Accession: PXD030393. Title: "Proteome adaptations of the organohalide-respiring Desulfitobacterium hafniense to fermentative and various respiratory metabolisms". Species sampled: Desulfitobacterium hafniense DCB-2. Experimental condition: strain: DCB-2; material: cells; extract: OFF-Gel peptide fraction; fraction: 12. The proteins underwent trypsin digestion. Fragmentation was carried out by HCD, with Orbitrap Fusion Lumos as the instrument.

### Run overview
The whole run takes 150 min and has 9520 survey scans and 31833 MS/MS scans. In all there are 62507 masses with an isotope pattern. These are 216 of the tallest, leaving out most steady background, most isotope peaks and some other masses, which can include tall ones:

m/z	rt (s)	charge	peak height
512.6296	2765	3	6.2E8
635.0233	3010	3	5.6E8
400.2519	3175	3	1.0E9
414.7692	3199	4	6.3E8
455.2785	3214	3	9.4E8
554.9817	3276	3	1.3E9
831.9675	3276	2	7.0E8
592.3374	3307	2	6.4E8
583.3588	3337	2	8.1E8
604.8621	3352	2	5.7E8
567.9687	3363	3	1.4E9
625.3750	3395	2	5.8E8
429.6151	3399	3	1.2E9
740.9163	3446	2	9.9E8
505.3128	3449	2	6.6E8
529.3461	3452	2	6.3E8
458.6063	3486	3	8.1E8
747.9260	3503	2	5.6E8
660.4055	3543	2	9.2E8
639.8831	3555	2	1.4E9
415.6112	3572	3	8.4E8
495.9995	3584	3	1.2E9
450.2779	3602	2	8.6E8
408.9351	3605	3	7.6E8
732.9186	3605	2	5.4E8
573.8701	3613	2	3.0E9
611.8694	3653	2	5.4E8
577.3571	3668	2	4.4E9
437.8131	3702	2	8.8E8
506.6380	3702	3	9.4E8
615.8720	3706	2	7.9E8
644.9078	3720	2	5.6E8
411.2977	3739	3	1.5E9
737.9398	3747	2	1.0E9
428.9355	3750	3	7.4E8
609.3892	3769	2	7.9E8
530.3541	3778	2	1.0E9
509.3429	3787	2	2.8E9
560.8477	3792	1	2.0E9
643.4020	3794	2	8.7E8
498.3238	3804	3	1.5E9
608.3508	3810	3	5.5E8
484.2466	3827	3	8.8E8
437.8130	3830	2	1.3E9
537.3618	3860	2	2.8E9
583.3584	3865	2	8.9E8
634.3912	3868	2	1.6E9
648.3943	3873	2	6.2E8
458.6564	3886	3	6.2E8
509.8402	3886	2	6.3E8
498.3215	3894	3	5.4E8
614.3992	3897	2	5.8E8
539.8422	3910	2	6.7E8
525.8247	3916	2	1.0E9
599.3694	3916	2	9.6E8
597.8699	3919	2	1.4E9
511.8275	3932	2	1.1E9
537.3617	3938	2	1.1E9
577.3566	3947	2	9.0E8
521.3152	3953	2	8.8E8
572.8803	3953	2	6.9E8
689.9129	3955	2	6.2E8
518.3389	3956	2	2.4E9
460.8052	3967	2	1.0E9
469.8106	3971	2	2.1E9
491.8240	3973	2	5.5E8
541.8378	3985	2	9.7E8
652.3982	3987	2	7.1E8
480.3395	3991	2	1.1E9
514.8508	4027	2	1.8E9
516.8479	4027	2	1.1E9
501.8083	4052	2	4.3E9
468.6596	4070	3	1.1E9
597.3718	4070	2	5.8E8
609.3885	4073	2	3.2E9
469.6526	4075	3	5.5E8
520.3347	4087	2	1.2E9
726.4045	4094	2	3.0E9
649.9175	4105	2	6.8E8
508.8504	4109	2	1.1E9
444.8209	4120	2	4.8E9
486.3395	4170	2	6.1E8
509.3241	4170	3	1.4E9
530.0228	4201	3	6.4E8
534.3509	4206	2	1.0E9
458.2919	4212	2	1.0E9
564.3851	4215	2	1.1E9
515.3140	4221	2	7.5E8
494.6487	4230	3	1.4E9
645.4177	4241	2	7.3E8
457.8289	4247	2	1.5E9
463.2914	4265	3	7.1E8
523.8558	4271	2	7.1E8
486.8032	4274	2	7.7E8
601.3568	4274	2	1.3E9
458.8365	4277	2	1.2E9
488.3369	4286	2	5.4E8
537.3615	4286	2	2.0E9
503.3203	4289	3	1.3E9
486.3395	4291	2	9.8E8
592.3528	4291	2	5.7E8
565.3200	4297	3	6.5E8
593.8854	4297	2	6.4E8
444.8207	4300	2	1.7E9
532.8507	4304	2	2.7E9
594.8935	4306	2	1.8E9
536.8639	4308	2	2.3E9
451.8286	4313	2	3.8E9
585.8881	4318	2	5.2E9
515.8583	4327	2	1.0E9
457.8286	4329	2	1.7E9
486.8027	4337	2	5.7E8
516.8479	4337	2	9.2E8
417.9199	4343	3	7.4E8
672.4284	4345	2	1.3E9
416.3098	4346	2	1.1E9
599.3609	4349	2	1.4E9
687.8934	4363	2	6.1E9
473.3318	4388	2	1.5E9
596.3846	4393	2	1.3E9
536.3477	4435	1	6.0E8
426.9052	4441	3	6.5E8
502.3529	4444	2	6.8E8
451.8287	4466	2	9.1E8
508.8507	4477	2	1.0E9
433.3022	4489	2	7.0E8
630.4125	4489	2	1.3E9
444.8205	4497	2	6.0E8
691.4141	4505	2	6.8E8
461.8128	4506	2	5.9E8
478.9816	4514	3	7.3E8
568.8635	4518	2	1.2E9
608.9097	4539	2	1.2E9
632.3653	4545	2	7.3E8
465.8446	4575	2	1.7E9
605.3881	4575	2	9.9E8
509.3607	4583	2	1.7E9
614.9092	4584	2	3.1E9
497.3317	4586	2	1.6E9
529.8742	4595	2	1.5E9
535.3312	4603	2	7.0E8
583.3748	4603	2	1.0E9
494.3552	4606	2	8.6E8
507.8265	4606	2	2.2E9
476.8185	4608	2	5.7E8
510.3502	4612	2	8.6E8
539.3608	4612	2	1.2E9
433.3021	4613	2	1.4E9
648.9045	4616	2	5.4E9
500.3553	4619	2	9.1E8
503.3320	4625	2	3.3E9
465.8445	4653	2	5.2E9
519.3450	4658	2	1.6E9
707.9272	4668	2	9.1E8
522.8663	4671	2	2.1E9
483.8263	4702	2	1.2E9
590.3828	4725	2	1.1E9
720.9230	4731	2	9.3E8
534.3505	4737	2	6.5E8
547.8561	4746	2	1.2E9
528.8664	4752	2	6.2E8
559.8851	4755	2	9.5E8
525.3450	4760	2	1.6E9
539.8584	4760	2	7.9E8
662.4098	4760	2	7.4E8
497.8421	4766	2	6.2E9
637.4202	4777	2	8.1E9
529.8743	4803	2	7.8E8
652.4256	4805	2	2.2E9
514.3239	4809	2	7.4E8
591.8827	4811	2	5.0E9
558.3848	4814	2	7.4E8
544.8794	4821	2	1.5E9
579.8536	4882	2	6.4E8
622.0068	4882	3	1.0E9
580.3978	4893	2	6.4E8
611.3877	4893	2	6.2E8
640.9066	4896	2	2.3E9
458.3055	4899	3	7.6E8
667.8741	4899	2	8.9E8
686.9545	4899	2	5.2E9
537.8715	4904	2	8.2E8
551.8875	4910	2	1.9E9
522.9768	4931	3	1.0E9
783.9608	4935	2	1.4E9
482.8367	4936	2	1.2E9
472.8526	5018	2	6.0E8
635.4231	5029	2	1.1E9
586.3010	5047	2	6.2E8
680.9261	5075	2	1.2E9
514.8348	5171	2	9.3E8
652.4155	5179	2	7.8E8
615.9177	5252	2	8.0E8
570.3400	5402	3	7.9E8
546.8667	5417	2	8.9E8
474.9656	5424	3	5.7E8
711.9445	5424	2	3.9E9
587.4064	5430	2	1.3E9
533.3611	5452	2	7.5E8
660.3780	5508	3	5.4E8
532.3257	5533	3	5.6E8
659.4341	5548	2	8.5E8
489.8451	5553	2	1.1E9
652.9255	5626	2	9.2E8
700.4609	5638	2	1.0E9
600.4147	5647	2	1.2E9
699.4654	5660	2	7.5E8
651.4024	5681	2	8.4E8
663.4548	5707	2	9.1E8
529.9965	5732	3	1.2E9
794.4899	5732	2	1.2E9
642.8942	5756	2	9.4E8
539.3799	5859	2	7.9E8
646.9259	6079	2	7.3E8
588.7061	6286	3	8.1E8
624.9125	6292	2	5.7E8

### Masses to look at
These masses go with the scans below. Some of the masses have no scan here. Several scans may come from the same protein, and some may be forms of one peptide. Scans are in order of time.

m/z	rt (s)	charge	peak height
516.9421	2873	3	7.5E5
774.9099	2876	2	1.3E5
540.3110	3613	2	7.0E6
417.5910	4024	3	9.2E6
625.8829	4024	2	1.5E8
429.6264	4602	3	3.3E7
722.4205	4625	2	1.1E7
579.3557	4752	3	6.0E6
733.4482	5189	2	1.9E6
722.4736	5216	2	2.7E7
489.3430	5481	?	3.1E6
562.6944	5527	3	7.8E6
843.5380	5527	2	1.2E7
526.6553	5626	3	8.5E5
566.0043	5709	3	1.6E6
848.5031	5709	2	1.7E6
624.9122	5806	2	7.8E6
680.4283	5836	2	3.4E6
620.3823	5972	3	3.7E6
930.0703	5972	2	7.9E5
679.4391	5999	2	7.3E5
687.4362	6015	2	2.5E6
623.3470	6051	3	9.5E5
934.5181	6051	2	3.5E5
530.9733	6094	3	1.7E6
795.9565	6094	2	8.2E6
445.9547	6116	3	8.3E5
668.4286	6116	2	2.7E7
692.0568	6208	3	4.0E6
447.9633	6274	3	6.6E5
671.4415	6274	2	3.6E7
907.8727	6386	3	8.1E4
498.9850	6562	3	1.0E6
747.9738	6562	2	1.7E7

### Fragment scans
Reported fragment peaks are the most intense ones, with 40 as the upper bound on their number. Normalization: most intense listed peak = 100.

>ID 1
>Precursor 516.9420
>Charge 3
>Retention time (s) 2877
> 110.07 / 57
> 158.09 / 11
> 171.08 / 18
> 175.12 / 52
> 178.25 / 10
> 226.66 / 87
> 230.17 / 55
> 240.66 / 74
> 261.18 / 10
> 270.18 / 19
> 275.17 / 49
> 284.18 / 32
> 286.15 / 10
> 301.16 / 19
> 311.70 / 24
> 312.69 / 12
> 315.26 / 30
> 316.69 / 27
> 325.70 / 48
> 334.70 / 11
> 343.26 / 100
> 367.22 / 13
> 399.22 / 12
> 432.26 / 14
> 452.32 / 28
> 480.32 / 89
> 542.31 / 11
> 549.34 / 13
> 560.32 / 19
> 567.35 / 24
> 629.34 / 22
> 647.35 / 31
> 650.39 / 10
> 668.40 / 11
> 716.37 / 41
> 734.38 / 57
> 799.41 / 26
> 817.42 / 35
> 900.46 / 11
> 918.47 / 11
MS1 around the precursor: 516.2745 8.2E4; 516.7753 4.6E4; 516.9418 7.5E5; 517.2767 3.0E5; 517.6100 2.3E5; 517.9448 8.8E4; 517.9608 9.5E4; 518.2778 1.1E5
Fragment matches: y1 +R at 175.12, b1 +(tmt)-L at 343.26, b2 +H at 480.32, b2++ at 240.66, b3 +S at 567.35, b3++ at 284.18, b4 +T at 668.40, b4++ at 334.70, b6 +M(diox)S at 918.47, y1-NH3 at 158.09, y2-NH3 at 286.15, b3-H2O at 549.34, b3-H2O++ at 275.17, b4-H2O at 650.39, b4-H2O++ at 325.70, b6-H2O at 900.46, a1 at 315.26, a2 at 452.32, immonium H at 110.07, cleaved tag at 230.17
Candidate: (tmt)-LHSTM(diox)SSQLQR
Chance of being right: 85%
Other contenders: none
From: Exodeoxyribonuclease 7 large subunit (xseA, Q24V00)

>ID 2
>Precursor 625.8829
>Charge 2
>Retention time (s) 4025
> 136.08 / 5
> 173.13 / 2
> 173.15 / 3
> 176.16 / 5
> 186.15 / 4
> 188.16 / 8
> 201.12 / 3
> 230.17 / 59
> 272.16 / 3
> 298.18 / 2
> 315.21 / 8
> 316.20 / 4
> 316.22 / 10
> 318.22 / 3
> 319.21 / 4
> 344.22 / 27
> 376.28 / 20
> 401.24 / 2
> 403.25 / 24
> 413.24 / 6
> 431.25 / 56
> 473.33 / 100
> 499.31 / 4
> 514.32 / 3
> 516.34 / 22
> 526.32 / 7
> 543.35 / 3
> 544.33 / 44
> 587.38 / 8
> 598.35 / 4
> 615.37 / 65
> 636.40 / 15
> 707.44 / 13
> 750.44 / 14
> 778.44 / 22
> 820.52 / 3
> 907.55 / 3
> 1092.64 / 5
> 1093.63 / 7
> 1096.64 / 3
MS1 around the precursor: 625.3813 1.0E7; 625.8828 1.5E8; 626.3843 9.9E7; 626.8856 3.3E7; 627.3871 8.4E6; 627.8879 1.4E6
Fragment matches: y1 +K(tmt) at 376.28, y2 +P at 473.33, y3 +Y at 636.40, y4 +A at 707.44, y5 +I at 820.52, y6 +S at 907.55, b1 +(tmt)-N at 344.22, b2 +S at 431.25, b3 +I at 544.33, b4 +A at 615.37, b5 +Y at 778.44, b2-H2O at 413.24, b3-H2O at 526.32, b4-NH3 at 598.35, a1 at 316.22, a2 at 403.25, a3 at 516.34, a4 at 587.38, a5 at 750.44, internal SI-CO at 173.13, internal SI at 201.12, internal SIA at 272.16, immonium Y at 136.08, cleaved tag at 230.17
Candidate: (tmt)-NSIAYPK(tmt)
Chance of being right: 99%
Other contenders: none
From: Transketolase central region (Dhaf_4744, B8FYY7)

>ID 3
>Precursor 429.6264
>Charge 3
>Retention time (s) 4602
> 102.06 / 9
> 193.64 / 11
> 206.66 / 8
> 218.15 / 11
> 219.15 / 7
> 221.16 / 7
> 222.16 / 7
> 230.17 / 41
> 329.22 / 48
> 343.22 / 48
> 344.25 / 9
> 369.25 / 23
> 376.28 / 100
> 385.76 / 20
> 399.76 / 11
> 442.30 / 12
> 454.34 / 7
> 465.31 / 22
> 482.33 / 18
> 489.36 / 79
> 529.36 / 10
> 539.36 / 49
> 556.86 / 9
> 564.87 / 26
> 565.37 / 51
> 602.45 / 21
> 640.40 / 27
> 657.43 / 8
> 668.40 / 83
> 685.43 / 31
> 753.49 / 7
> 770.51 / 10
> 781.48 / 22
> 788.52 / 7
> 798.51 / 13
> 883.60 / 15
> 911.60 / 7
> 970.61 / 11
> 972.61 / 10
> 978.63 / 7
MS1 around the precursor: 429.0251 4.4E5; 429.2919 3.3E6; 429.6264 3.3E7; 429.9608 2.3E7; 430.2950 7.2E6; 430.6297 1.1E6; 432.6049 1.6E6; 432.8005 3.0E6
Fragment matches: y1 +K(tmt) at 376.28, y2 +L at 489.36, y3 +L at 602.45, y5 +GE at 788.52, b1++ +(tmt)-R at 193.64, b4 +LGE at 685.43, b4++ at 343.22, b5 +L at 798.51, b5++ at 399.76, b6 +L at 911.60, b2-NH3 at 482.33, b3-NH3 at 539.36, b4-NH3 at 668.40, b5-NH3 at 781.48, a4 at 657.43, a5 at 770.51, a6 at 883.60, immonium E at 102.06, cleaved tag at 230.17
Candidate: (tmt)-RLGELLK(tmt)
Chance of being right: 99%
Other contenders: none
From: Phosphoglycerate kinase (pgk, B8FXW2)

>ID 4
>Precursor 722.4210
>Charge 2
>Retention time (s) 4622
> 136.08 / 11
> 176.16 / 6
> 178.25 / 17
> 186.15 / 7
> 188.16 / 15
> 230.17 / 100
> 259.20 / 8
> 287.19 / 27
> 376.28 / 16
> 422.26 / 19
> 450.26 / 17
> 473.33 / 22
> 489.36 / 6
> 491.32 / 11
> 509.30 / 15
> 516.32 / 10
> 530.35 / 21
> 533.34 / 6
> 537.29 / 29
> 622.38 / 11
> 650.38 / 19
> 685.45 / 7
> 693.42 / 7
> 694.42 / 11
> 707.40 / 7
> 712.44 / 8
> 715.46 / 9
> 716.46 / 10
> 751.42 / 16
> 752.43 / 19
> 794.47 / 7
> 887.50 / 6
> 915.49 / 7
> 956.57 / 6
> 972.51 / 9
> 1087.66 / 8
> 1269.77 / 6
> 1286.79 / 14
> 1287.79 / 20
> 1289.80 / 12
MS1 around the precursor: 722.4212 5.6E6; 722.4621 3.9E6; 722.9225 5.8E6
Fragment matches: y1 +K(tmt) at 376.28, y2 +P at 473.33, y3 +G at 530.35, y4 +Y at 693.42, y5 +T at 794.47, b1 +(tmt)-G at 287.19, b2 +Y at 450.26, b3 +S at 537.29, b4 +L at 650.38, b5 +T at 751.42, a1 at 259.20, a2 at 422.26, a3 at 509.30, a4 at 622.38, immonium Y at 136.08, cleaved tag at 230.17
Candidate: (tmt)-GYSLTYGPK(tmt)
Chance of being right: 99%
Other contenders: none
From: Exodeoxyribonuclease 7 large subunit (xseA, Q24V00)

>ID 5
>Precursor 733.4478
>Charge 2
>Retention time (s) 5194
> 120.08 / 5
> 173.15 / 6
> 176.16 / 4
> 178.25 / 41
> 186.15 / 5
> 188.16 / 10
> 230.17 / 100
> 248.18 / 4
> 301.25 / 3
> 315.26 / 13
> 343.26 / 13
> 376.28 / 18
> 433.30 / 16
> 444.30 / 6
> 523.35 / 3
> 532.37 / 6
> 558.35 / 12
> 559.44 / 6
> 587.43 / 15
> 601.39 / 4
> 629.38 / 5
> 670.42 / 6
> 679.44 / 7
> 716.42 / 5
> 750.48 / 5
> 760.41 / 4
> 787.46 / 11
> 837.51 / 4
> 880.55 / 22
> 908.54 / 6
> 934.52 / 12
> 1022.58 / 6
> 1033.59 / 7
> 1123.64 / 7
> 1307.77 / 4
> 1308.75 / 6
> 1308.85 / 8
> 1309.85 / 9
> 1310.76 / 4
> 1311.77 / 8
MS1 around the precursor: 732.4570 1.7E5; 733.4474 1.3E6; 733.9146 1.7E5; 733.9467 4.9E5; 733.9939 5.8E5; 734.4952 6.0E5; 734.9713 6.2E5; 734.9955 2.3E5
Fragment matches: y1 +K(tmt) at 376.28, y2 +G at 433.30, y3 +V at 532.37, y4 +F at 679.44, y5 +A at 750.48, y6 +S at 837.51, y7 +A at 908.54, y8 +N at 1022.58, y9 +T at 1123.64, b1 +(tmt)-L at 343.26, b2 +T at 444.30, b3 +N at 558.35, b4 +A at 629.38, b5 +S at 716.42, b6 +A at 787.46, b7 +F at 934.52, b8 +V at 1033.59, a1 at 315.26, a4 at 601.39, immonium F at 120.08, cleaved tag at 230.17
Candidate: (tmt)-LTNASAFVGK(tmt)
Chance of being right: 99%
Other contenders: none
From: DegV family protein (Dhaf_2314, B8FTB1)

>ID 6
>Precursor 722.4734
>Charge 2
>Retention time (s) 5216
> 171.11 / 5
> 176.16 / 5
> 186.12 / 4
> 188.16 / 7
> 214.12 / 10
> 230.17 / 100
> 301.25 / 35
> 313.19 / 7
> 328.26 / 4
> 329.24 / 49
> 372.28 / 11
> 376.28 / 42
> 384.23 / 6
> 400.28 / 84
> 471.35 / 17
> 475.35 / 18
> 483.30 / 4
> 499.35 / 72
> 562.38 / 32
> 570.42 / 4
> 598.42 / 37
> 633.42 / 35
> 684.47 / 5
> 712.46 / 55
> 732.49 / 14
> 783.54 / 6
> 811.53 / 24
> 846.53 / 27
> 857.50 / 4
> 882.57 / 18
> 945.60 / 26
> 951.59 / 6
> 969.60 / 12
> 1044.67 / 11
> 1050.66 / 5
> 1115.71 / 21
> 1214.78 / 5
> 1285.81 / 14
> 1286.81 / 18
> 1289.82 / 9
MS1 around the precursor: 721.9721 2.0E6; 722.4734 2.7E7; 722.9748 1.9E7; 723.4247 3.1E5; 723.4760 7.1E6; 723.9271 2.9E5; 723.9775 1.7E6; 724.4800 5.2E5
Fragment matches: y1 +K(tmt) at 376.28, y2 +V at 475.35, y3 +S at 562.38, y4 +A at 633.42, y5 +V at 732.49, y6 +N at 846.53, y7 +V at 945.60, y8 +V at 1044.67, y9 +A at 1115.71, b1 +(tmt)-V at 329.24, b2 +A at 400.28, b3 +V at 499.35, b4 +V at 598.42, b5 +N at 712.46, b6 +V at 811.53, b7 +A at 882.57, b8 +S at 969.60, b8-H2O at 951.59, b9-H2O at 1050.66, a1 at 301.25, a2 at 372.28, a3 at 471.35, a4 at 570.42, a5 at 684.47, a6 at 783.54, internal AV at 171.11, internal VN-CO at 186.12, internal VN at 214.12, internal VVN at 313.19, internal AVVN at 384.23, cleaved tag at 230.17
Candidate: (tmt)-VAVVNVASVK(tmt)
Chance of being right: 99%
Other contenders: none
From: Transketolase central region (Dhaf_4744, B8FYY7)

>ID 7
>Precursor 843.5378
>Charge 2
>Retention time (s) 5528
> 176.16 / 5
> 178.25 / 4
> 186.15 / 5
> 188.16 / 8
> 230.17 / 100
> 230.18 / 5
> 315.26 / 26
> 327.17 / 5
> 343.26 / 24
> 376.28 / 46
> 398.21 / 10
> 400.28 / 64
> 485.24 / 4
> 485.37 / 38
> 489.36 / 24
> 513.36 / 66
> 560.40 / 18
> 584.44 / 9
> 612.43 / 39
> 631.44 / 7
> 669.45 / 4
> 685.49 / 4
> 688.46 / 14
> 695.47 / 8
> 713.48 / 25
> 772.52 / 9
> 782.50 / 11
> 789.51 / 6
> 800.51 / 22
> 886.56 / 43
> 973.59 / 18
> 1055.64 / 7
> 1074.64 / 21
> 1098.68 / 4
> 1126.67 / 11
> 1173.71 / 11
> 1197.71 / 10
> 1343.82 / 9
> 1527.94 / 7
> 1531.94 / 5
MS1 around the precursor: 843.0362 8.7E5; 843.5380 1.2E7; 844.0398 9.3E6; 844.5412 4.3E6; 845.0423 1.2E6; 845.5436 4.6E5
Fragment matches: y1 +K(tmt) at 376.28, y2 +I at 489.36, y3 +A at 560.40, y4 +A at 631.44, y5 +G at 688.46, y6 +T at 789.51, y7 +P at 886.56, y8 +S at 973.59, y9 +T at 1074.64, y10 +V at 1173.71, y12 +GI at 1343.82, b1 +(tmt)-I at 343.26, b2 +G at 400.28, b3 +I at 513.36, b4 +V at 612.43, b5 +T at 713.48, b6 +S at 800.51, b9 +PTG at 1055.64, b10 +A at 1126.67, b11 +A at 1197.71, b5-H2O at 695.47, b6-H2O at 782.50, a1 at 315.26, a3 at 485.37, a4 at 584.44, a5 at 685.49, a6 at 772.52, a10 at 1098.68, internal PTGA at 327.17, internal PTGAA at 398.21, cleaved tag at 230.17
Candidate: (tmt)-IGIVTSPTGAAIK(tmt)
Chance of being right: 99%
Other contenders: none
From: Exodeoxyribonuclease 7 large subunit (xseA, Q24V00)

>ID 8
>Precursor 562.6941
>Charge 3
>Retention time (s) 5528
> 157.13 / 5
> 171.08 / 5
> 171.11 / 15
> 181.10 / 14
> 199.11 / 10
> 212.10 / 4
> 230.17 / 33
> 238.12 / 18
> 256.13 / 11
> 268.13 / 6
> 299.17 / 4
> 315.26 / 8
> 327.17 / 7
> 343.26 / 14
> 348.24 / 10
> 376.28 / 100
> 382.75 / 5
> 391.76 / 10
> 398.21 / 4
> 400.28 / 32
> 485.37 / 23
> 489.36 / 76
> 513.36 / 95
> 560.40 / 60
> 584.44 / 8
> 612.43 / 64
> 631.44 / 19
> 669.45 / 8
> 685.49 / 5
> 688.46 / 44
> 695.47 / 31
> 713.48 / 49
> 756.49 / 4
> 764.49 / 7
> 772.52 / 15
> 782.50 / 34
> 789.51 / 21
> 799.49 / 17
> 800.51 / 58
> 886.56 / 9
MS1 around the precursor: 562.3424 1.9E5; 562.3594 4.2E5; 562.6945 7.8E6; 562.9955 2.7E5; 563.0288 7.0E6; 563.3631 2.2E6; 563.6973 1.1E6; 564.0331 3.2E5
Same neutral mass as scan 7, at another charge and at about the same time. Recurring here: scan 7's b6, y1, y2, y3, y4, y5, y6 and y7.
Fragment matches: y1 +K(tmt) at 376.28, y2 +I at 489.36, y3 +A at 560.40, y4 +A at 631.44, y5 +G at 688.46, y6 +T at 789.51, y7 +P at 886.56, b1 +(tmt)-I at 343.26, b2 +G at 400.28, b3 +I at 513.36, b4 +V at 612.43, b5 +T at 713.48, b6 +S at 800.51, b5-H2O at 695.47, b6-H2O at 782.50, a1 at 315.26, a3 at 485.37, a4 at 584.44, a5 at 685.49, a6 at 772.52, internal GI at 171.11, internal PT-H2O at 181.10, internal PT at 199.11, internal PTG-H2O at 238.12, internal PTG at 256.13, internal PTGA at 327.17, internal PTGAA at 398.21, cleaved tag at 230.17
Candidate: (tmt)-IGIVTSPTGAAIK(tmt)
Chance of being right: 99%
Other contenders: none
From: Exodeoxyribonuclease 7 large subunit (xseA, Q24V00)

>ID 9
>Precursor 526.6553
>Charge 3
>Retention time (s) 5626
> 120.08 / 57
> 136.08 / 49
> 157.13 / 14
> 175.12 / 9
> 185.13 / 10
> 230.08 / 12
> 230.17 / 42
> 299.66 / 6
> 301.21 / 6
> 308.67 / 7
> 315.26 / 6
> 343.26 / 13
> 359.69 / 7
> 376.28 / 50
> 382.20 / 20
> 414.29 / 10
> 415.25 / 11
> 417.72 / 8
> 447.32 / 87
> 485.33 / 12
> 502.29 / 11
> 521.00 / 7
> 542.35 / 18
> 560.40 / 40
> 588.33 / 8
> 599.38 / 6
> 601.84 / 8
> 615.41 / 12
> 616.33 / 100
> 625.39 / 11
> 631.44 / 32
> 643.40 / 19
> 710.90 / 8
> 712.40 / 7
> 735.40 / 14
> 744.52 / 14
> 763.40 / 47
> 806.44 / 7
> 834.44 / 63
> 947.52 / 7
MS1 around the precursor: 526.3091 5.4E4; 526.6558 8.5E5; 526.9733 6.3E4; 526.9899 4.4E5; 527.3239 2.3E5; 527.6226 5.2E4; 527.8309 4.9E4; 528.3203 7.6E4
Fragment matches: y1 +K(tmt) at 376.28, y2 +A at 447.32, y3 +L at 560.40, y4 +A at 631.44, y5 +L at 744.52, b1 +(tmt)-A at 301.21, b2 +N at 415.25, b3 +S at 502.29, b4 +N at 616.33, b5 +F at 763.40, b6 +A at 834.44, b7 +L at 947.52, a4 at 588.33, a5 at 735.40, a6 at 806.44, internal AL-CO at 157.13, internal AL at 185.13, immonium F at 120.08, cleaved tag at 230.17
Candidate: (tmt)-ANSNFALALAK(tmt)
Chance of being right: 99%
Other contenders: none
From: GntR domain protein (Dhaf_1578, B8FPA3)

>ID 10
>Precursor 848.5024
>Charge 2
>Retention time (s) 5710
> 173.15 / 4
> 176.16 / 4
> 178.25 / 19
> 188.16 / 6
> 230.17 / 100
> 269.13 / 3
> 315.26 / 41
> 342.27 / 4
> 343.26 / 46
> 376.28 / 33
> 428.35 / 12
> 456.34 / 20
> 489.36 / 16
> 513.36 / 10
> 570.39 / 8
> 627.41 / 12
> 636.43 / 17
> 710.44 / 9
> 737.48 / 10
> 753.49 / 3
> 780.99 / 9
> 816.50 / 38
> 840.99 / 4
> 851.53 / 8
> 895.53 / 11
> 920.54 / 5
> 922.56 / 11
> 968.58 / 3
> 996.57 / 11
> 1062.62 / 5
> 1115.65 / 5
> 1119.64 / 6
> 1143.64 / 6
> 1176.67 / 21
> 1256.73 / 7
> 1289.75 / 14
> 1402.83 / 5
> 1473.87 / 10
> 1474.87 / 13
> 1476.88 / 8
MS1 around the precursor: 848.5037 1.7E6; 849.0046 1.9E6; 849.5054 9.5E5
Fragment matches: y1 +K(tmt) at 376.28, y2 +L at 489.36, y3 +F at 636.43, y4 +T at 737.48, y5 +N at 851.53, y6 +A at 922.56, b1 +(tmt)-I at 343.26, b2 +I at 456.34, b3 +G at 513.36, b4 +G at 570.39, b5 +G at 627.41, y8-CH4SO at 1062.62, y9-CH4SO at 1119.64, y10-CH4SO at 1176.67, y11-CH4SO at 1289.75, b6-CH4SO at 710.44, b8-CH4SO at 895.53, b9-CH4SO at 996.57, b10-CH4SO at 1143.64, b11-CH4SO at 1256.73, a1 at 315.26, a2 at 428.35, precursor-CH4SO++ at 816.50, cleaved tag at 230.17
Candidate: (tmt)-IIGGGM(ox)ANTFLK(tmt)
Chance of being right: 99%
Other contenders: none
From: Phosphoglycerate kinase (pgk, B8FXW2)

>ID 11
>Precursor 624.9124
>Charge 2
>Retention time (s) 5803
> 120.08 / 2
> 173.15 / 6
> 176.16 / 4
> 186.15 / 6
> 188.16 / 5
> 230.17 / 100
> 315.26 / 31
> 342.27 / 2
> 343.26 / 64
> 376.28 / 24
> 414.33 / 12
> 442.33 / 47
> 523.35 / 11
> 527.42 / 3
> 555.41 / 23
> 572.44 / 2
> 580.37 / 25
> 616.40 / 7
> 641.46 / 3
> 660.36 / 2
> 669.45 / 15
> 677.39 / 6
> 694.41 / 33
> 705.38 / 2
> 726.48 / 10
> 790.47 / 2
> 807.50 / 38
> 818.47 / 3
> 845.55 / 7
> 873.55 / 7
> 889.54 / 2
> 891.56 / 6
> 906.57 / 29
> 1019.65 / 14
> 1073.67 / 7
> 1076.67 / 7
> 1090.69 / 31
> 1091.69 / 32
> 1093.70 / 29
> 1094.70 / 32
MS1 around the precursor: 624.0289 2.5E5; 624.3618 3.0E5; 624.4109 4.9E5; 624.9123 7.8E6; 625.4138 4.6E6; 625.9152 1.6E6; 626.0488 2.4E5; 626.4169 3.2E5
Fragment matches: y1 +K(tmt) at 376.28, y2 +F at 523.35, y3 +G at 580.37, y4 +N at 694.41, y5 +L at 807.50, y6 +V at 906.57, b1 +(tmt)-L at 343.26, b2 +V at 442.33, b3 +L at 555.41, b4 +N at 669.45, b5 +G at 726.48, b6 +F at 873.55, y4-NH3 at 677.39, y5-NH3 at 790.47, y6-NH3 at 889.54, a1 at 315.26, a2 at 414.33, a3 at 527.42, a4 at 641.46, a6 at 845.55, precursor-NH3++ at 616.40, immonium F at 120.08, cleaved tag at 230.17
Candidate: (tmt)-LVLNGFK(tmt)
Chance of being right: 99%
Other contenders: none
From: t-SNARE coiled-coil homology domain-containing protein (Dhaf_2019, B8FRE1)

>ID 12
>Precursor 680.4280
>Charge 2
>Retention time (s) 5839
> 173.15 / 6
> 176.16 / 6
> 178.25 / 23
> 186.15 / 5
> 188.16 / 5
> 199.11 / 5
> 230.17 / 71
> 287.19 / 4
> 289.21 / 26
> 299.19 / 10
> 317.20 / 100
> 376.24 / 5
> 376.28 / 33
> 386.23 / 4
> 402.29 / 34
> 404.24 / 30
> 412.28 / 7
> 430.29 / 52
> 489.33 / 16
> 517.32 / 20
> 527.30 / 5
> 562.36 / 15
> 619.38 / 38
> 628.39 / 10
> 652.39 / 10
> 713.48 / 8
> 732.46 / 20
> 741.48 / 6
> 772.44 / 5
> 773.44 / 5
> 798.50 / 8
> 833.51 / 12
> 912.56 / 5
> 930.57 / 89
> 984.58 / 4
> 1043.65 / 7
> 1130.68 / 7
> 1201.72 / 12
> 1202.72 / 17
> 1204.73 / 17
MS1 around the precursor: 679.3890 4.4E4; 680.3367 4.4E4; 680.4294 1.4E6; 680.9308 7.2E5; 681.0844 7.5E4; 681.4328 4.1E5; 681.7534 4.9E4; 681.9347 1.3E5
Fragment matches: y1 +K(tmt) at 376.28, y2 +W at 562.36, y3 +G at 619.38, y4 +L at 732.46, y5 +T at 833.51, y6 +P at 930.57, y7 +I at 1043.65, b1 +(tmt)-S at 317.20, b2 +I at 430.29, b4 +PT at 628.39, b5 +L at 741.48, b6 +G at 798.50, b7 +W at 984.58, y6-H2O at 912.56, b2-H2O at 412.28, a1 at 289.21, a2 at 402.29, a5 at 713.48, internal PT at 199.11, cleaved tag at 230.17
Candidate: (tmt)-SIPTLGWK(tmt)
Chance of being right: 99%
Other contenders: none
From: CRISPR-associated protein Cas5 (Dhaf_2183, B8FSK6)

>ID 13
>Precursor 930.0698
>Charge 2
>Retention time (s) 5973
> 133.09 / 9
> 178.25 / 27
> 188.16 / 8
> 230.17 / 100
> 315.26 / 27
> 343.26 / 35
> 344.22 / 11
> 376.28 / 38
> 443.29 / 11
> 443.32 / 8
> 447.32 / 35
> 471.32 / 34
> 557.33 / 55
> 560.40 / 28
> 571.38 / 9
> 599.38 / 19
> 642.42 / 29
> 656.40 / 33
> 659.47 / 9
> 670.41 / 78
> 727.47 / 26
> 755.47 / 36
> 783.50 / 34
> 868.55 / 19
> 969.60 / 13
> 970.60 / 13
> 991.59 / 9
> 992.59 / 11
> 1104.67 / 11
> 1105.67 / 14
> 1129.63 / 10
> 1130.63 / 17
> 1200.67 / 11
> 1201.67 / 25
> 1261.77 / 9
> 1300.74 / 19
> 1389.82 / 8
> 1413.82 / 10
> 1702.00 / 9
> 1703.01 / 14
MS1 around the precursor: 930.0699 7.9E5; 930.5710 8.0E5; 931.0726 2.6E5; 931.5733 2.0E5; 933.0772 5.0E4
Fragment matches: y1 +K(tmt) at 376.28, y2 +A at 447.32, y3 +L at 560.40, y4 +V at 659.47, y7 +TC(cam)A at 991.59, y8 +L at 1104.67, b1 +(tmt)-L at 343.26, b2 +Q at 471.32, b3 +Q at 599.38, b4 +G at 656.40, b5 +V at 755.47, b6 +L at 868.55, b7 +T at 969.60, b8 +C(cam) at 1129.63, b9 +A at 1200.67, a1 at 315.26, a2 at 443.32, a3 at 571.38, a5 at 727.47, cleaved tag at 230.17, b7 M+1 at 970.60, y7 M+1 at 992.59, y8 M+1 at 1105.67
Candidate: (tmt)-LQQGVLTC(cam)AVLAK(tmt)
Chance of being right: 99%
Other contenders: none
From: a variant or close relative of Exodeoxyribonuclease 7 large subunit (xseA, Q24V00)

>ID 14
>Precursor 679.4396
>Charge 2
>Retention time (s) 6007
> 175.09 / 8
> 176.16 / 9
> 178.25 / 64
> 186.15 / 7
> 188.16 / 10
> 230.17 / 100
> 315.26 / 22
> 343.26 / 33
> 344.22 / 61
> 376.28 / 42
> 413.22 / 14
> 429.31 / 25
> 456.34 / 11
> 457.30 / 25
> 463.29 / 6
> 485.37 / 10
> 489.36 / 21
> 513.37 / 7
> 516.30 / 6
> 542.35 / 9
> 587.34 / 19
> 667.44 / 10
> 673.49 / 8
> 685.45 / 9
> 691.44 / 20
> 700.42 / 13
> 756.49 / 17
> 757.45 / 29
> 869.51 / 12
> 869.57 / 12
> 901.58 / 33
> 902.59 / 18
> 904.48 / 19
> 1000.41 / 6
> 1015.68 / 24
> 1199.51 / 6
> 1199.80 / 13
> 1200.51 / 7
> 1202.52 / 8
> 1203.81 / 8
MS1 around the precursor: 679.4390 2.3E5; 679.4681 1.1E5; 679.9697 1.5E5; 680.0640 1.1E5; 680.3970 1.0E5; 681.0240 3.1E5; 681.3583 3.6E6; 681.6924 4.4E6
Fragment matches: y1 +K(tmt) at 376.28, y2 +I at 489.36, y3 +W(ox) at 691.44, y5 +PI at 901.58, b1 +(tmt)-N at 344.22, b2 +I at 457.30, b4 +PI at 667.44, b5 +W(ox) at 869.51, a2 at 429.31, internal PIW(ox) at 413.22, cleaved tag at 230.17
Candidate: (tmt)-NIPIW(ox)IK(tmt)
Chance of being right: 90%
Other contenders: none
From: Aspartokinase (Dhaf_3659, B8FQY9)

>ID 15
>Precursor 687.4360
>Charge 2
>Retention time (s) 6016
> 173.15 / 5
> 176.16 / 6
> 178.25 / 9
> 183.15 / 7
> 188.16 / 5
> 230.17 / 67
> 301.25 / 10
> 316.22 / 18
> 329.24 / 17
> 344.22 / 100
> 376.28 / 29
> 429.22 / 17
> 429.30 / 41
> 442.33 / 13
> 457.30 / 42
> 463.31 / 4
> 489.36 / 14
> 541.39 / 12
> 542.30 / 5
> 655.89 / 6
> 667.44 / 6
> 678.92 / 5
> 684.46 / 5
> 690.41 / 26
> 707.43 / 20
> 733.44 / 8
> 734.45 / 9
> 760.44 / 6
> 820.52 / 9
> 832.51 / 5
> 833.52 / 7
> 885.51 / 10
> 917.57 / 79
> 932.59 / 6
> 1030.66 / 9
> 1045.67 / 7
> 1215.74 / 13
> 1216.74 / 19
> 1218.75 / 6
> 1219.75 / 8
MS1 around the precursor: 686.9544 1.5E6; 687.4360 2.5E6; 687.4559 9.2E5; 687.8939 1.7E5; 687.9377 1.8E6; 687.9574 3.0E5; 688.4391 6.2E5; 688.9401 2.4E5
Against scan 14, the neutral mass is about 15.99 Da heavier. Recurring here: scan 14's b1, b2, b4, y1 and y2. Shifted by that mass: that scan's b5 to 885.51, y3 to 707.43, y5 to 917.57.
Fragment matches: y1 +K(tmt) at 376.28, y2 +I at 489.36, y3 +W(diox) at 707.43, y4 +I at 820.52, y5 +P at 917.57, y6 +I at 1030.66, b1 +(tmt)-N at 344.22, b2 +I at 457.30, b4 +PI at 667.44, b5 +W(diox) at 885.51, y3-NH3 at 690.41, a1 at 316.22, a2 at 429.30, precursor-NH3++ at 678.92, internal PIW(diox) at 429.22, internal IPIW(diox) at 542.30, cleaved tag at 230.17
Candidate: (tmt)-NIPIW(diox)IK(tmt)
Chance of being right: 90%
Other contenders: none
From: Aspartokinase (Dhaf_3659, B8FQY9)

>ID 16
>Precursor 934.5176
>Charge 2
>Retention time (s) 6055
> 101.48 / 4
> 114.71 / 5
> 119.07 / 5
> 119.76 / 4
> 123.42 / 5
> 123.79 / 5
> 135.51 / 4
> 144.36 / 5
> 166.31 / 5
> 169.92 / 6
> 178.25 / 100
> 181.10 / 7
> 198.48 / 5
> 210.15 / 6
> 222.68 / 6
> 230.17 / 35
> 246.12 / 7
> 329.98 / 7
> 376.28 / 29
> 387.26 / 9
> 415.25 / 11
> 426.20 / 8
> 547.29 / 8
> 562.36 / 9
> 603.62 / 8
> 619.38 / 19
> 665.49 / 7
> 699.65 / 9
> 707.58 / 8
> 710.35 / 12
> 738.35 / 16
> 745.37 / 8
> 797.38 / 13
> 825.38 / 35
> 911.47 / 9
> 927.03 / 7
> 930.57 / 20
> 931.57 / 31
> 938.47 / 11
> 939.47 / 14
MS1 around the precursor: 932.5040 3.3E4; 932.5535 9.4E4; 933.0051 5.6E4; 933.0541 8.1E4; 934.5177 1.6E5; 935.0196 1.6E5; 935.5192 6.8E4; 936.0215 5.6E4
Relative to scan 12, this peptide measures about 508.18 Da heavier. The peaks in common include scan 12's y1, y2, y3 and y6. Moved by the same mass: scan 12's b1 to 825.38 (b5 here), b2 to 938.47 (b6 here).
Fragment matches: y1 +K(tmt) at 376.28, y2 +W at 562.36, y3 +G at 619.38, y6 +PTL at 930.57, b2 +(tmt)-GQ at 415.25, b4 +C(cam)Y at 738.35, b5 +S at 825.38, b6 +I at 938.47, a2 at 387.26, a3 at 547.29, a4 at 710.35, a5 at 797.38, cleaved tag at 230.17
Candidate: (tmt)-GQC(cam)YSIPTLGWK(tmt)
Chance of being right: 99%
Other contenders: none
From: CRISPR-associated protein Cas5 (Dhaf_2183, B8FSK6)

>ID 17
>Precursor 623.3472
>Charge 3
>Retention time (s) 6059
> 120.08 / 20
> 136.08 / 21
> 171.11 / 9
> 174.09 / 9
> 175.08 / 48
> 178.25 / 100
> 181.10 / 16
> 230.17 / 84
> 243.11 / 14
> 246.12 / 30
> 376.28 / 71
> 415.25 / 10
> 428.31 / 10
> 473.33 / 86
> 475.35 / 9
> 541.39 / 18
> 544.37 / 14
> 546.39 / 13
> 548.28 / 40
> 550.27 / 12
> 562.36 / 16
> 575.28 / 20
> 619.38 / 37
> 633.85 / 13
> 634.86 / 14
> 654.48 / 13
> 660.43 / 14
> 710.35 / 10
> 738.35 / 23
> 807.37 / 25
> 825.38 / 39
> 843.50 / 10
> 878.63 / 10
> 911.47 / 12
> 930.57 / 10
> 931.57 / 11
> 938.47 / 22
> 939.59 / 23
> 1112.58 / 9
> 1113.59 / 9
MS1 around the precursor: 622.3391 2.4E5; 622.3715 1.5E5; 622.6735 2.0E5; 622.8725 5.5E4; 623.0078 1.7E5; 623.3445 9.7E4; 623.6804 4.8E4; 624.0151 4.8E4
The same neutral mass as scan 16, in a different charge state and at about the same time. Recurring here: that scan's b2, b4, b5, b6, y1, y2, y3 and y6.
Fragment matches: y1 +K(tmt) at 376.28, y2 +W at 562.36, y3 +G at 619.38, y6 +PTL at 930.57, b2 +(tmt)-GQ at 415.25, b3 +C(cam) at 575.28, b4 +Y at 738.35, b5 +S at 825.38, b6 +I at 938.47, b5-H2O at 807.37, a4 at 710.35, immonium Y at 136.08, cleaved tag at 230.17, y6 M+1 at 931.57
Candidate: (tmt)-GQC(cam)YSIPTLGWK(tmt)
Chance of being right: 99%
Other contenders: none
From: CRISPR-associated protein Cas5 (Dhaf_2183, B8FSK6)

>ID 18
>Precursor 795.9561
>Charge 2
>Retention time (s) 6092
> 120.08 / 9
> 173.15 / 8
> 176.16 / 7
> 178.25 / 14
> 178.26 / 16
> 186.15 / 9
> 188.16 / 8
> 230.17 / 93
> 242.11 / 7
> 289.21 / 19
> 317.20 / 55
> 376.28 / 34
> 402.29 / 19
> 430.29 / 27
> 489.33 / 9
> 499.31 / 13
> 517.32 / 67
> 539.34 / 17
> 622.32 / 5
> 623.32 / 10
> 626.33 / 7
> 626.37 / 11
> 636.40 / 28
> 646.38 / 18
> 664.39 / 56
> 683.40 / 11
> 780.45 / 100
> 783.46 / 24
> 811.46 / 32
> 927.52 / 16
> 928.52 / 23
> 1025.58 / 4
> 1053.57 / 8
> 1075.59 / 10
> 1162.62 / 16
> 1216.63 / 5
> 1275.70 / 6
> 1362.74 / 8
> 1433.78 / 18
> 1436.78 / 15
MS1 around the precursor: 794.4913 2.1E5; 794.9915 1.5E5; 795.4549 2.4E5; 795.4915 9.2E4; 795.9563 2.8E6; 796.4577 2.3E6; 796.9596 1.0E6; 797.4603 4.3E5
Fragment matches: y1 +K(tmt) at 376.28, y2 +Y at 539.34, y3 +S at 626.37, y4 +G at 683.40, y5 +P at 780.45, y6 +F at 927.52, b1 +(tmt)-S at 317.20, b2 +L at 430.29, b3 +S at 517.32, b4 +F at 664.39, b5 +F at 811.46, b3-H2O at 499.31, b4-H2O at 646.38, a1 at 289.21, a2 at 402.29, a3 at 489.33, a4 at 636.40, a5 at 783.46, internal PGS at 242.11, immonium F at 120.08, cleaved tag at 230.17
Candidate: (tmt)-SLSFFPGSYK(tmt)
Chance of being right: 99%
Other contenders: none
From: Flavin reductase like domain-containing protein (Dhaf_2545, B8FV63)

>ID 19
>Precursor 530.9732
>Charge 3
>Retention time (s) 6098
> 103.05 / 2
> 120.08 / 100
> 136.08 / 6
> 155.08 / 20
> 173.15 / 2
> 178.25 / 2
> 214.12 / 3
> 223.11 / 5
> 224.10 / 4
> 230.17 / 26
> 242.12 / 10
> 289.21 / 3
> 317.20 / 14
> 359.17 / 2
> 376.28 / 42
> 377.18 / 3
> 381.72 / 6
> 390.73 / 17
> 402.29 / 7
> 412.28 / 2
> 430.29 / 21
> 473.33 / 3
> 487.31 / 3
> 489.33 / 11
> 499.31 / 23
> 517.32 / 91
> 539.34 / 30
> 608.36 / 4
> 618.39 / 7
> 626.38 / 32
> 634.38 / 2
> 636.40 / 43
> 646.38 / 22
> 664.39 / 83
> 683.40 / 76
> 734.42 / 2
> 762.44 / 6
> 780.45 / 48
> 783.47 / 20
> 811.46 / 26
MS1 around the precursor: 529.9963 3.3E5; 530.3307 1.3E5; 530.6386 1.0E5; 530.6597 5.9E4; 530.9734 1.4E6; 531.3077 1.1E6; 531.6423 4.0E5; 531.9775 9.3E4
The same neutral mass as scan 18, at another charge and at about the same time. The peaks in common include that scan's b3, b4, b5, y1, y2, y3, y4 and y5.
Fragment matches: y1 +K(tmt) at 376.28, y2 +Y at 539.34, y3 +S at 626.38, y4 +G at 683.40, y5 +P at 780.45, y5++ at 390.73, b1 +(tmt)-S at 317.20, b2 +L at 430.29, b3 +S at 517.32, b4 +F at 664.39, b5 +F at 811.46, y3-H2O at 608.36, y5-H2O at 762.44, y5-H2O++ at 381.72, b2-H2O at 412.28, b3-H2O at 499.31, b4-H2O at 646.38, a1 at 289.21, a2 at 402.29, a3 at 489.33, a4 at 636.40, a5 at 783.47, internal PG at 155.08, internal PGS-H2O at 224.10, internal PGS at 242.12, immonium F at 120.08, immonium Y at 136.08, cleaved tag at 230.17
Candidate: (tmt)-SLSFFPGSYK(tmt)
Chance of being right: 99%
Other contenders: none
From: Flavin reductase like domain-containing protein (Dhaf_2545, B8FV63)

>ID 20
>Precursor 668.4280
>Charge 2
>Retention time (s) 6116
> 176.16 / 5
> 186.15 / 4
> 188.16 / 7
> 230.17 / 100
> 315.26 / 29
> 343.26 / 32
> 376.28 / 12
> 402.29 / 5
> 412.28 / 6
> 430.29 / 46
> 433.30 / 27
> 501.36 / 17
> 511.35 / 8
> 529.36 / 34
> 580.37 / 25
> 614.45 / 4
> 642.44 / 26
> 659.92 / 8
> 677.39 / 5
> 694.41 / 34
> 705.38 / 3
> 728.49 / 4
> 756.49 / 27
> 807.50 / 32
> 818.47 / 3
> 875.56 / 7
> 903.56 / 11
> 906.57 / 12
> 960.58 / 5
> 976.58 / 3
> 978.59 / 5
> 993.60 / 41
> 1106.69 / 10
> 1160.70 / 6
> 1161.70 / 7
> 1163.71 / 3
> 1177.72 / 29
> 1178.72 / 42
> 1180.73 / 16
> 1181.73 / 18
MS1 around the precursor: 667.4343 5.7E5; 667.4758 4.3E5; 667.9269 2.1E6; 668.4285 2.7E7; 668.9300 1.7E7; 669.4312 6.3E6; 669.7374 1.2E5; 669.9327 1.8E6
Fragment matches: y1 +K(tmt) at 376.28, y2 +G at 433.30, y3 +F at 580.37, y4 +N at 694.41, y5 +L at 807.50, y6 +V at 906.57, y7 +S at 993.60, b1 +(tmt)-I at 343.26, b2 +S at 430.29, b3 +V at 529.36, b4 +L at 642.44, b5 +N at 756.49, b6 +F at 903.56, b7 +G at 960.58, y4-NH3 at 677.39, y7-NH3 at 976.58, b2-H2O at 412.28, b3-H2O at 511.35, a1 at 315.26, a2 at 402.29, a3 at 501.36, a4 at 614.45, a5 at 728.49, a6 at 875.56, precursor-NH3++ at 659.92, cleaved tag at 230.17
Candidate: (tmt)-ISVLNFGK(tmt)
Chance of being right: 99%
Other contenders: none
From: ABC transporter related (Dhaf_4923, B8G0I1)

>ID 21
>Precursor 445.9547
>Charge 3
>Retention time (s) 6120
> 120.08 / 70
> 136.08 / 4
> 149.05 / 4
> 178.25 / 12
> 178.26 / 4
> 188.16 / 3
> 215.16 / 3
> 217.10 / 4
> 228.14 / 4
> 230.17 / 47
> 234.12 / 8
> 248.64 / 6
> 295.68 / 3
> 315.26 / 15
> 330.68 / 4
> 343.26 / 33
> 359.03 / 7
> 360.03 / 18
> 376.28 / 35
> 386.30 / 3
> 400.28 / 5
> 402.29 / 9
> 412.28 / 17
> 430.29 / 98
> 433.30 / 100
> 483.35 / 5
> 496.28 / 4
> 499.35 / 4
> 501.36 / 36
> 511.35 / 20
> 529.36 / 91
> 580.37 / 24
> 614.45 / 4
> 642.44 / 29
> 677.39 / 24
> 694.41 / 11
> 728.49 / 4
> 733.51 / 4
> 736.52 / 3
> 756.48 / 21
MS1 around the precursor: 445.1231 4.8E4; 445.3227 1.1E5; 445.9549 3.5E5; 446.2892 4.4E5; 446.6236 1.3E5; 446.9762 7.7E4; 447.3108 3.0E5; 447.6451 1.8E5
The same neutral mass as scan 20, at another charge and at about the same time. Shared peaks include that scan's b2, b3, b4, b5, y1, y2, y3 and y4.
Fragment matches: y1 +K(tmt) at 376.28, y2 +G at 433.30, y3 +F at 580.37, y4 +N at 694.41, b1 +(tmt)-I at 343.26, b2 +S at 430.29, b3 +V at 529.36, b4 +L at 642.44, b5 +N at 756.48, y4-NH3 at 677.39, b2-H2O at 412.28, b3-H2O at 511.35, a1 at 315.26, a2 at 402.29, a3 at 501.36, a4 at 614.45, a5 at 728.49, internal LN at 228.14, immonium F at 120.08, cleaved tag at 230.17
Candidate: (tmt)-ISVLNFGK(tmt)
Chance of being right: 99%
Other contenders: none
From: ABC transporter related (Dhaf_4923, B8G0I1)

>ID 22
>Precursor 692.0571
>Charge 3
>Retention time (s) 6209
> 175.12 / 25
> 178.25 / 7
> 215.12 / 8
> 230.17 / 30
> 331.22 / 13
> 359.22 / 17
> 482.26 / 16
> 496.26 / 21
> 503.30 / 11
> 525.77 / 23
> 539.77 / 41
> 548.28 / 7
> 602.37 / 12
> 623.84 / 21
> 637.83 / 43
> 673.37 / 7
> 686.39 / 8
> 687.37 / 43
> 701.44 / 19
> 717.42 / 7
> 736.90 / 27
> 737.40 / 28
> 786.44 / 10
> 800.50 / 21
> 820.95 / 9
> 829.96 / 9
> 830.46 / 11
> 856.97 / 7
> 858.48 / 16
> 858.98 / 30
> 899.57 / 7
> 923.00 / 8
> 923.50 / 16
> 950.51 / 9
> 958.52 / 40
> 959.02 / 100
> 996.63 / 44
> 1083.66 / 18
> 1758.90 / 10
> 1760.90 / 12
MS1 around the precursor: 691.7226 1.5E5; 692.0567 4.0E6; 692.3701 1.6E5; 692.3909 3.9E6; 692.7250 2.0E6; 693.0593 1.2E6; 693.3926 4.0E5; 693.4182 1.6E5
Fragment matches: y1 +R at 175.12, y5 at 503.30, y6 +V at 602.37, y7 +V at 701.44, y8 +V at 800.50, y9 +V at 899.57, y10 +P at 996.63, y11 +S at 1083.66, b9++ at 496.26, b10++ +S at 539.77, b12++ +PV at 637.83, b13++ +V at 687.37, b14++ +V at 736.90, b15++ +V at 786.44, b16++ +S at 829.96, b19++ +AIG at 950.51, y2-NH3 at 215.12, b16-H2O++ at 820.95, b17-NH3++ at 856.97, precursor-NH3+++ at 686.39, b14++ M+1 at 737.40, b16++ M+1 at 830.46
Candidate: VSEAVREGYSPVVVVSAIGR
Chance of being right: 90%
Other contenders: none
From: Aspartokinase (Dhaf_3659, B8FQY9)

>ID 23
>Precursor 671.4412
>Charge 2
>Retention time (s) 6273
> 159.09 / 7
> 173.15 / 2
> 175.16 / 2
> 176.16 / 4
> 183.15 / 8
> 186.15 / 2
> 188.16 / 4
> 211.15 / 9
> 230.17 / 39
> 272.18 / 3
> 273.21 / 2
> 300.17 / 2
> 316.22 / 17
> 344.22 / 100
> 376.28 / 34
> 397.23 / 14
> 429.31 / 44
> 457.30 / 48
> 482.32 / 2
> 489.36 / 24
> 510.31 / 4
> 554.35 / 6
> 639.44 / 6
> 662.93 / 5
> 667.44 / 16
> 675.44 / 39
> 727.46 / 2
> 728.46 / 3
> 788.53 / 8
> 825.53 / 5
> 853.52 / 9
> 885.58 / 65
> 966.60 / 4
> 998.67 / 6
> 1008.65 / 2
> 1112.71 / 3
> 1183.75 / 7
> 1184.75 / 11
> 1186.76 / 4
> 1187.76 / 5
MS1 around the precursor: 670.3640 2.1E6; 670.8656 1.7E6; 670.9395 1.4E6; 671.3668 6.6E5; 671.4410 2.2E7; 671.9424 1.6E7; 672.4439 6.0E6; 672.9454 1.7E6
Compared with scan 14, the neutral mass is about 16.00 Da lighter. Recurring here: that scan's b1, b2, b4, y1 and y2. Shifted by that mass: scan 14's b5 to 853.52, y3 to 675.44, y5 to 885.58.
Fragment matches: y1 +K(tmt) at 376.28, y2 +I at 489.36, y3 +W at 675.44, y4 +I at 788.53, y5 +P at 885.58, y6 +I at 998.67, b1 +(tmt)-N at 344.22, b2 +I at 457.30, b3 +P at 554.35, b4 +I at 667.44, b5 +W at 853.52, b6 +I at 966.60, a1 at 316.22, a2 at 429.31, a4 at 639.44, a5 at 825.53, precursor-NH3++ at 662.93, internal IP-CO at 183.15, internal IP at 211.15, internal IW-CO at 272.18, internal IW at 300.17, internal PIW at 397.23, internal IPIW at 510.31, immonium W at 159.09, cleaved tag at 230.17
Candidate: (tmt)-NIPIWIK(tmt)
Chance of being right: 99%
Other contenders: none
From: Aspartokinase (Dhaf_3659, B8FQY9)

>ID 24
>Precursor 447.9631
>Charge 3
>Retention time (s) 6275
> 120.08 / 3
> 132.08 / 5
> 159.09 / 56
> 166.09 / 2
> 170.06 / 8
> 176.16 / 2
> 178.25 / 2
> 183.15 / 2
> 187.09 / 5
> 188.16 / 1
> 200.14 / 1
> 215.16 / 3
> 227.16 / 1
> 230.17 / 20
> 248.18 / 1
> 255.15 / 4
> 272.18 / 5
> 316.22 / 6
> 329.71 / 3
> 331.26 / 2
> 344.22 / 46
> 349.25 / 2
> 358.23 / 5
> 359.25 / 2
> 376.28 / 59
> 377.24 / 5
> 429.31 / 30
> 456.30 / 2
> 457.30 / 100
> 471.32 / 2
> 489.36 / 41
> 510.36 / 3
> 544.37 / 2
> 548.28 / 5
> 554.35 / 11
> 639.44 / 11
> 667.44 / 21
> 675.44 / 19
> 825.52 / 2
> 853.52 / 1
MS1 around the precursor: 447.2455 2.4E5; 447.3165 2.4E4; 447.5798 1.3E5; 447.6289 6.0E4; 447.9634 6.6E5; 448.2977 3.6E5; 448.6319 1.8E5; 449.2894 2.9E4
Same neutral mass as scan 23, at another charge and at about the same time. Recurring here: that scan's b1, b2, b3, b4, b5, y1, y2 and y3.
Fragment matches: y1 +K(tmt) at 376.28, y2 +I at 489.36, y3 +W at 675.44, b1 +(tmt)-N at 344.22, b2 +I at 457.30, b3 +P at 554.35, b4 +I at 667.44, b5 +W at 853.52, y1-NH3 at 359.25, y3-NH3++ at 329.71, a1 at 316.22, a2 at 429.31, a4 at 639.44, a5 at 825.52, immonium W at 159.09, cleaved tag at 230.17
Candidate: (tmt)-NIPIWIK(tmt)
Chance of being right: 99%
Other contenders: none
From: Aspartokinase (Dhaf_3659, B8FQY9)

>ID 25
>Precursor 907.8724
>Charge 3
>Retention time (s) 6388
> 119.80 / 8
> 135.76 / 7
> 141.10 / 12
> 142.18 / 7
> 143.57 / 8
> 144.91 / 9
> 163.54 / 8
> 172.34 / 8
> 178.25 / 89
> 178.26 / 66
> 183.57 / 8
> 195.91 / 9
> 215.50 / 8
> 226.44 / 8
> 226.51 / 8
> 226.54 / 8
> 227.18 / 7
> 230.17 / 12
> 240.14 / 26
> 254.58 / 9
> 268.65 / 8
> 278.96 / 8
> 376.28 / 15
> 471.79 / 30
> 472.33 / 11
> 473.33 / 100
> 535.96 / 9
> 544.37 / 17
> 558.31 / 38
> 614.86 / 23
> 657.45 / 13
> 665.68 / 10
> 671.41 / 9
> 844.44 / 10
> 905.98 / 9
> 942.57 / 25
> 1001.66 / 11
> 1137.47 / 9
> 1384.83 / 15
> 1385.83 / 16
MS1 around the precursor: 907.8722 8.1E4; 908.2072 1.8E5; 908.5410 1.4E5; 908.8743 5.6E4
Fragment matches: y1 +K(tmt) at 376.28, y2 +P at 473.33, y3 +A at 544.37, y4 +L at 657.45, b7++ at 558.31, b8++ +I at 614.86, b9++ +L at 671.41, a2 at 472.33, internal APA at 240.14, cleaved tag at 230.17
Candidate: (tmt)-RNPQISW(kyn)ILAPAAVQGELAPK(tmt)
Chance of being right: 35%
Other contenders: none
From: Exodeoxyribonuclease 7 large subunit (xseA, Q24V00), if the peptide is right

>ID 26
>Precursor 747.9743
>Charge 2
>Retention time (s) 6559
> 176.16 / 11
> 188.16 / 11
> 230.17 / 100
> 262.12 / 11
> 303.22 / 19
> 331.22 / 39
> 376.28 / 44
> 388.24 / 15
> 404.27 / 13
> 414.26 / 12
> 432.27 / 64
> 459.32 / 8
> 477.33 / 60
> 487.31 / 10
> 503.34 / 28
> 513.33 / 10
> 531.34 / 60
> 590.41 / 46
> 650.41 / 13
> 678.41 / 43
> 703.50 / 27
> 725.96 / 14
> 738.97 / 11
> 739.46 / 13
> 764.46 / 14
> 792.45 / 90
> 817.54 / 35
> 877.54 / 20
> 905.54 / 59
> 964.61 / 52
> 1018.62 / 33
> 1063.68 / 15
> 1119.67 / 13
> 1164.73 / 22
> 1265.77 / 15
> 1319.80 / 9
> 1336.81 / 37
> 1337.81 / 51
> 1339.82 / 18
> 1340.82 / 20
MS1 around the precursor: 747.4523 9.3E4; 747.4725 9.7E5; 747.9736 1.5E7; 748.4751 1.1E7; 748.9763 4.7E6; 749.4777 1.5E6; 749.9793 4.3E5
Fragment matches: y1 +K(tmt) at 376.28, y2 +T at 477.33, y3 +L at 590.41, y4 +L at 703.50, y5 +N at 817.54, y6 +F at 964.61, y7 +V at 1063.68, y8 +T at 1164.73, b1 +(tmt)-T at 331.22, b2 +T at 432.27, b3 +V at 531.34, b4 +F at 678.41, b5 +N at 792.45, b6 +L at 905.54, b7 +L at 1018.62, b8 +T at 1119.67, y2-H2O at 459.32, b2-H2O at 414.26, b3-H2O at 513.33, a1 at 303.22, a2 at 404.27, a3 at 503.34, a4 at 650.41, a5 at 764.46, a6 at 877.54, precursor-H2O++ at 738.97, precursor-NH3++ at 739.46, internal FN at 262.12, cleaved tag at 230.17
Candidate: (tmt)-TTVFNLLTK(tmt)
Chance of being right: 99%
Other contenders: none
From: ABC transporter related (Dhaf_4923, B8G0I1)

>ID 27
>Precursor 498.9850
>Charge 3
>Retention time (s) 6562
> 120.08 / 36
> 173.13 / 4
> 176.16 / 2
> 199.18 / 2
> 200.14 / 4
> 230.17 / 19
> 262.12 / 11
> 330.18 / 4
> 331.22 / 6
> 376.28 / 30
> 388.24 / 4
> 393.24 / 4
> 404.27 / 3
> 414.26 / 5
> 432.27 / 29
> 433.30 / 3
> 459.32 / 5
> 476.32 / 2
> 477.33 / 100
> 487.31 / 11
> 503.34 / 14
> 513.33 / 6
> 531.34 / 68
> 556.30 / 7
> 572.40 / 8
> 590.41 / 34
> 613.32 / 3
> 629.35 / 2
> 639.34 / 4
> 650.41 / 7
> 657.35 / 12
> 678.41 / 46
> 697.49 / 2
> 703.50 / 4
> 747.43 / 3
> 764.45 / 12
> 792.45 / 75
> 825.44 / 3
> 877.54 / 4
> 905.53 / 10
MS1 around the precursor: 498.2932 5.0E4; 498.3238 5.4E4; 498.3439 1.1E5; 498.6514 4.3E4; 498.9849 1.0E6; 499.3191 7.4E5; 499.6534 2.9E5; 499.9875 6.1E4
Same neutral mass as scan 26, at another charge and at about the same time. The peaks in common include that scan's b3, b4, b5, b6, y1, y2, y3 and y4.
Fragment matches: y1 +K(tmt) at 376.28, y2 +T at 477.33, y3 +L at 590.41, y4 +L at 703.50, b1 +(tmt)-T at 331.22, b2 +T at 432.27, b3 +V at 531.34, b4 +F at 678.41, b5 +N at 792.45, b6 +L at 905.53, y2-H2O at 459.32, y3-H2O at 572.40, b2-H2O at 414.26, b3-H2O at 513.33, a2 at 404.27, a3 at 503.34, a4 at 650.41, a5 at 764.45, a6 at 877.54, internal FN at 262.12, immonium F at 120.08, cleaved tag at 230.17
Candidate: (tmt)-TTVFNLLTK(tmt)
Chance of being right: 99%
Other contenders: none
From: ABC transporter related (Dhaf_4923, B8G0I1)

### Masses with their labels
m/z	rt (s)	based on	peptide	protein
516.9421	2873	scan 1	(tmt)-LHSTM(diox)SSQLQR	xseA
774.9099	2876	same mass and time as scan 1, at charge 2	(tmt)-LHSTM(diox)SSQLQR	xseA
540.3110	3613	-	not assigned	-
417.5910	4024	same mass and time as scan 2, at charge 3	(tmt)-NSIAYPK(tmt)	Transketolase central region (B8FYY7)
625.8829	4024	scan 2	(tmt)-NSIAYPK(tmt)	Transketolase central region (B8FYY7)
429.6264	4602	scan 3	(tmt)-RLGELLK(tmt)	pgk
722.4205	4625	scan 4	(tmt)-GYSLTYGPK(tmt)	xseA
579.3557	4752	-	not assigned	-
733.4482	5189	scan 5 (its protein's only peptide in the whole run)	(tmt)-LTNASAFVGK(tmt)	DegV family protein (B8FTB1) (rests on one peptide)
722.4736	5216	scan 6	(tmt)-VAVVNVASVK(tmt)	Transketolase central region (B8FYY7)
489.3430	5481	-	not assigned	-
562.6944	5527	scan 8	(tmt)-IGIVTSPTGAAIK(tmt)	xseA
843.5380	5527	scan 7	(tmt)-IGIVTSPTGAAIK(tmt)	xseA
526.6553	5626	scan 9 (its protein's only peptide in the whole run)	(tmt)-ANSNFALALAK(tmt)	GntR domain protein (B8FPA3) (rests on one peptide)
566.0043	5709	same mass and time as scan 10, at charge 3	(tmt)-IIGGGM(ox)ANTFLK(tmt)	pgk
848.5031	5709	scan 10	(tmt)-IIGGGM(ox)ANTFLK(tmt)	pgk
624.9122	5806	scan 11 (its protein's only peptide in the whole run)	(tmt)-LVLNGFK(tmt)	t-SNARE coiled-coil homology domain-containing protein (B8FRE1) (rests on one peptide)
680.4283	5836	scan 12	(tmt)-SIPTLGWK(tmt)	CRISPR-associated protein Cas5 (B8FSK6)
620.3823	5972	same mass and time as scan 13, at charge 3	(tmt)-LQQGVLTC(cam)AVLAK(tmt)	a variant or close relative of xseA
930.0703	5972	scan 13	(tmt)-LQQGVLTC(cam)AVLAK(tmt)	a variant or close relative of xseA
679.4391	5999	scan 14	(tmt)-NIPIW(ox)IK(tmt)	Aspartokinase (B8FQY9)
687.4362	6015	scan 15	(tmt)-NIPIW(diox)IK(tmt)	Aspartokinase (B8FQY9)
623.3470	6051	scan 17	(tmt)-GQC(cam)YSIPTLGWK(tmt)	CRISPR-associated protein Cas5 (B8FSK6)
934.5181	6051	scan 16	(tmt)-GQC(cam)YSIPTLGWK(tmt)	CRISPR-associated protein Cas5 (B8FSK6)
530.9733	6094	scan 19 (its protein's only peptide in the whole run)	(tmt)-SLSFFPGSYK(tmt)	Flavin reductase like domain-containing protein (B8FV63) (rests on one peptide)
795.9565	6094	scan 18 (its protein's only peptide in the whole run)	(tmt)-SLSFFPGSYK(tmt)	Flavin reductase like domain-containing protein (B8FV63) (rests on one peptide)
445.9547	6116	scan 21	(tmt)-ISVLNFGK(tmt)	ABC transporter related (B8G0I1)
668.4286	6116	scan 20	(tmt)-ISVLNFGK(tmt)	ABC transporter related (B8G0I1)
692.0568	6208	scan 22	VSEAVREGYSPVVVVSAIGR	Aspartokinase (B8FQY9)
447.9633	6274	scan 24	(tmt)-NIPIWIK(tmt)	Aspartokinase (B8FQY9)
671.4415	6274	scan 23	(tmt)-NIPIWIK(tmt)	Aspartokinase (B8FQY9)
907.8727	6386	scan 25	(tmt)-RNPQISW(kyn)ILAPAAVQGELAPK(tmt) (only a guess)	xseA, if the peptide is right
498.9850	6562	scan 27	(tmt)-TTVFNLLTK(tmt)	ABC transporter related (B8G0I1)
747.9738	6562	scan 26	(tmt)-TTVFNLLTK(tmt)	ABC transporter related (B8G0I1)

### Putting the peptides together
- Scans 1, 4, 7, 8 and 13: 4 peptides of Exodeoxyribonuclease 7 large subunit (xseA, Q24V00) or of its close relatives. Scan 25 may belong here too.
- Scans 2 and 6: 2 peptides of Transketolase central region (Dhaf_4744, B8FYY7). These scans cover residues 91-97 and 217-226 of its 311 residues.
- Scans 3 and 10: 2 peptides of Phosphoglycerate kinase (pgk, B8FXW2). These scans cover residues 81-87 and 218-229 of its 395 residues.
- Scans 12, 16 and 17: 2 peptides of CRISPR-associated protein Cas5 (Dhaf_2183, B8FSK6). These scans cover residues 146-157 of its 224 residues.
- Scans 14, 15, 22, 23 and 24: 2 peptides of Aspartokinase (Dhaf_3659, B8FQY9). These scans cover residues 26-45 and 228-234 of its 409 residues.
- Scans 20, 21, 26 and 27: 2 peptides of ABC transporter related (Dhaf_4923, B8G0I1). These scans cover residues 51-59 and 230-237 of its 264 residues.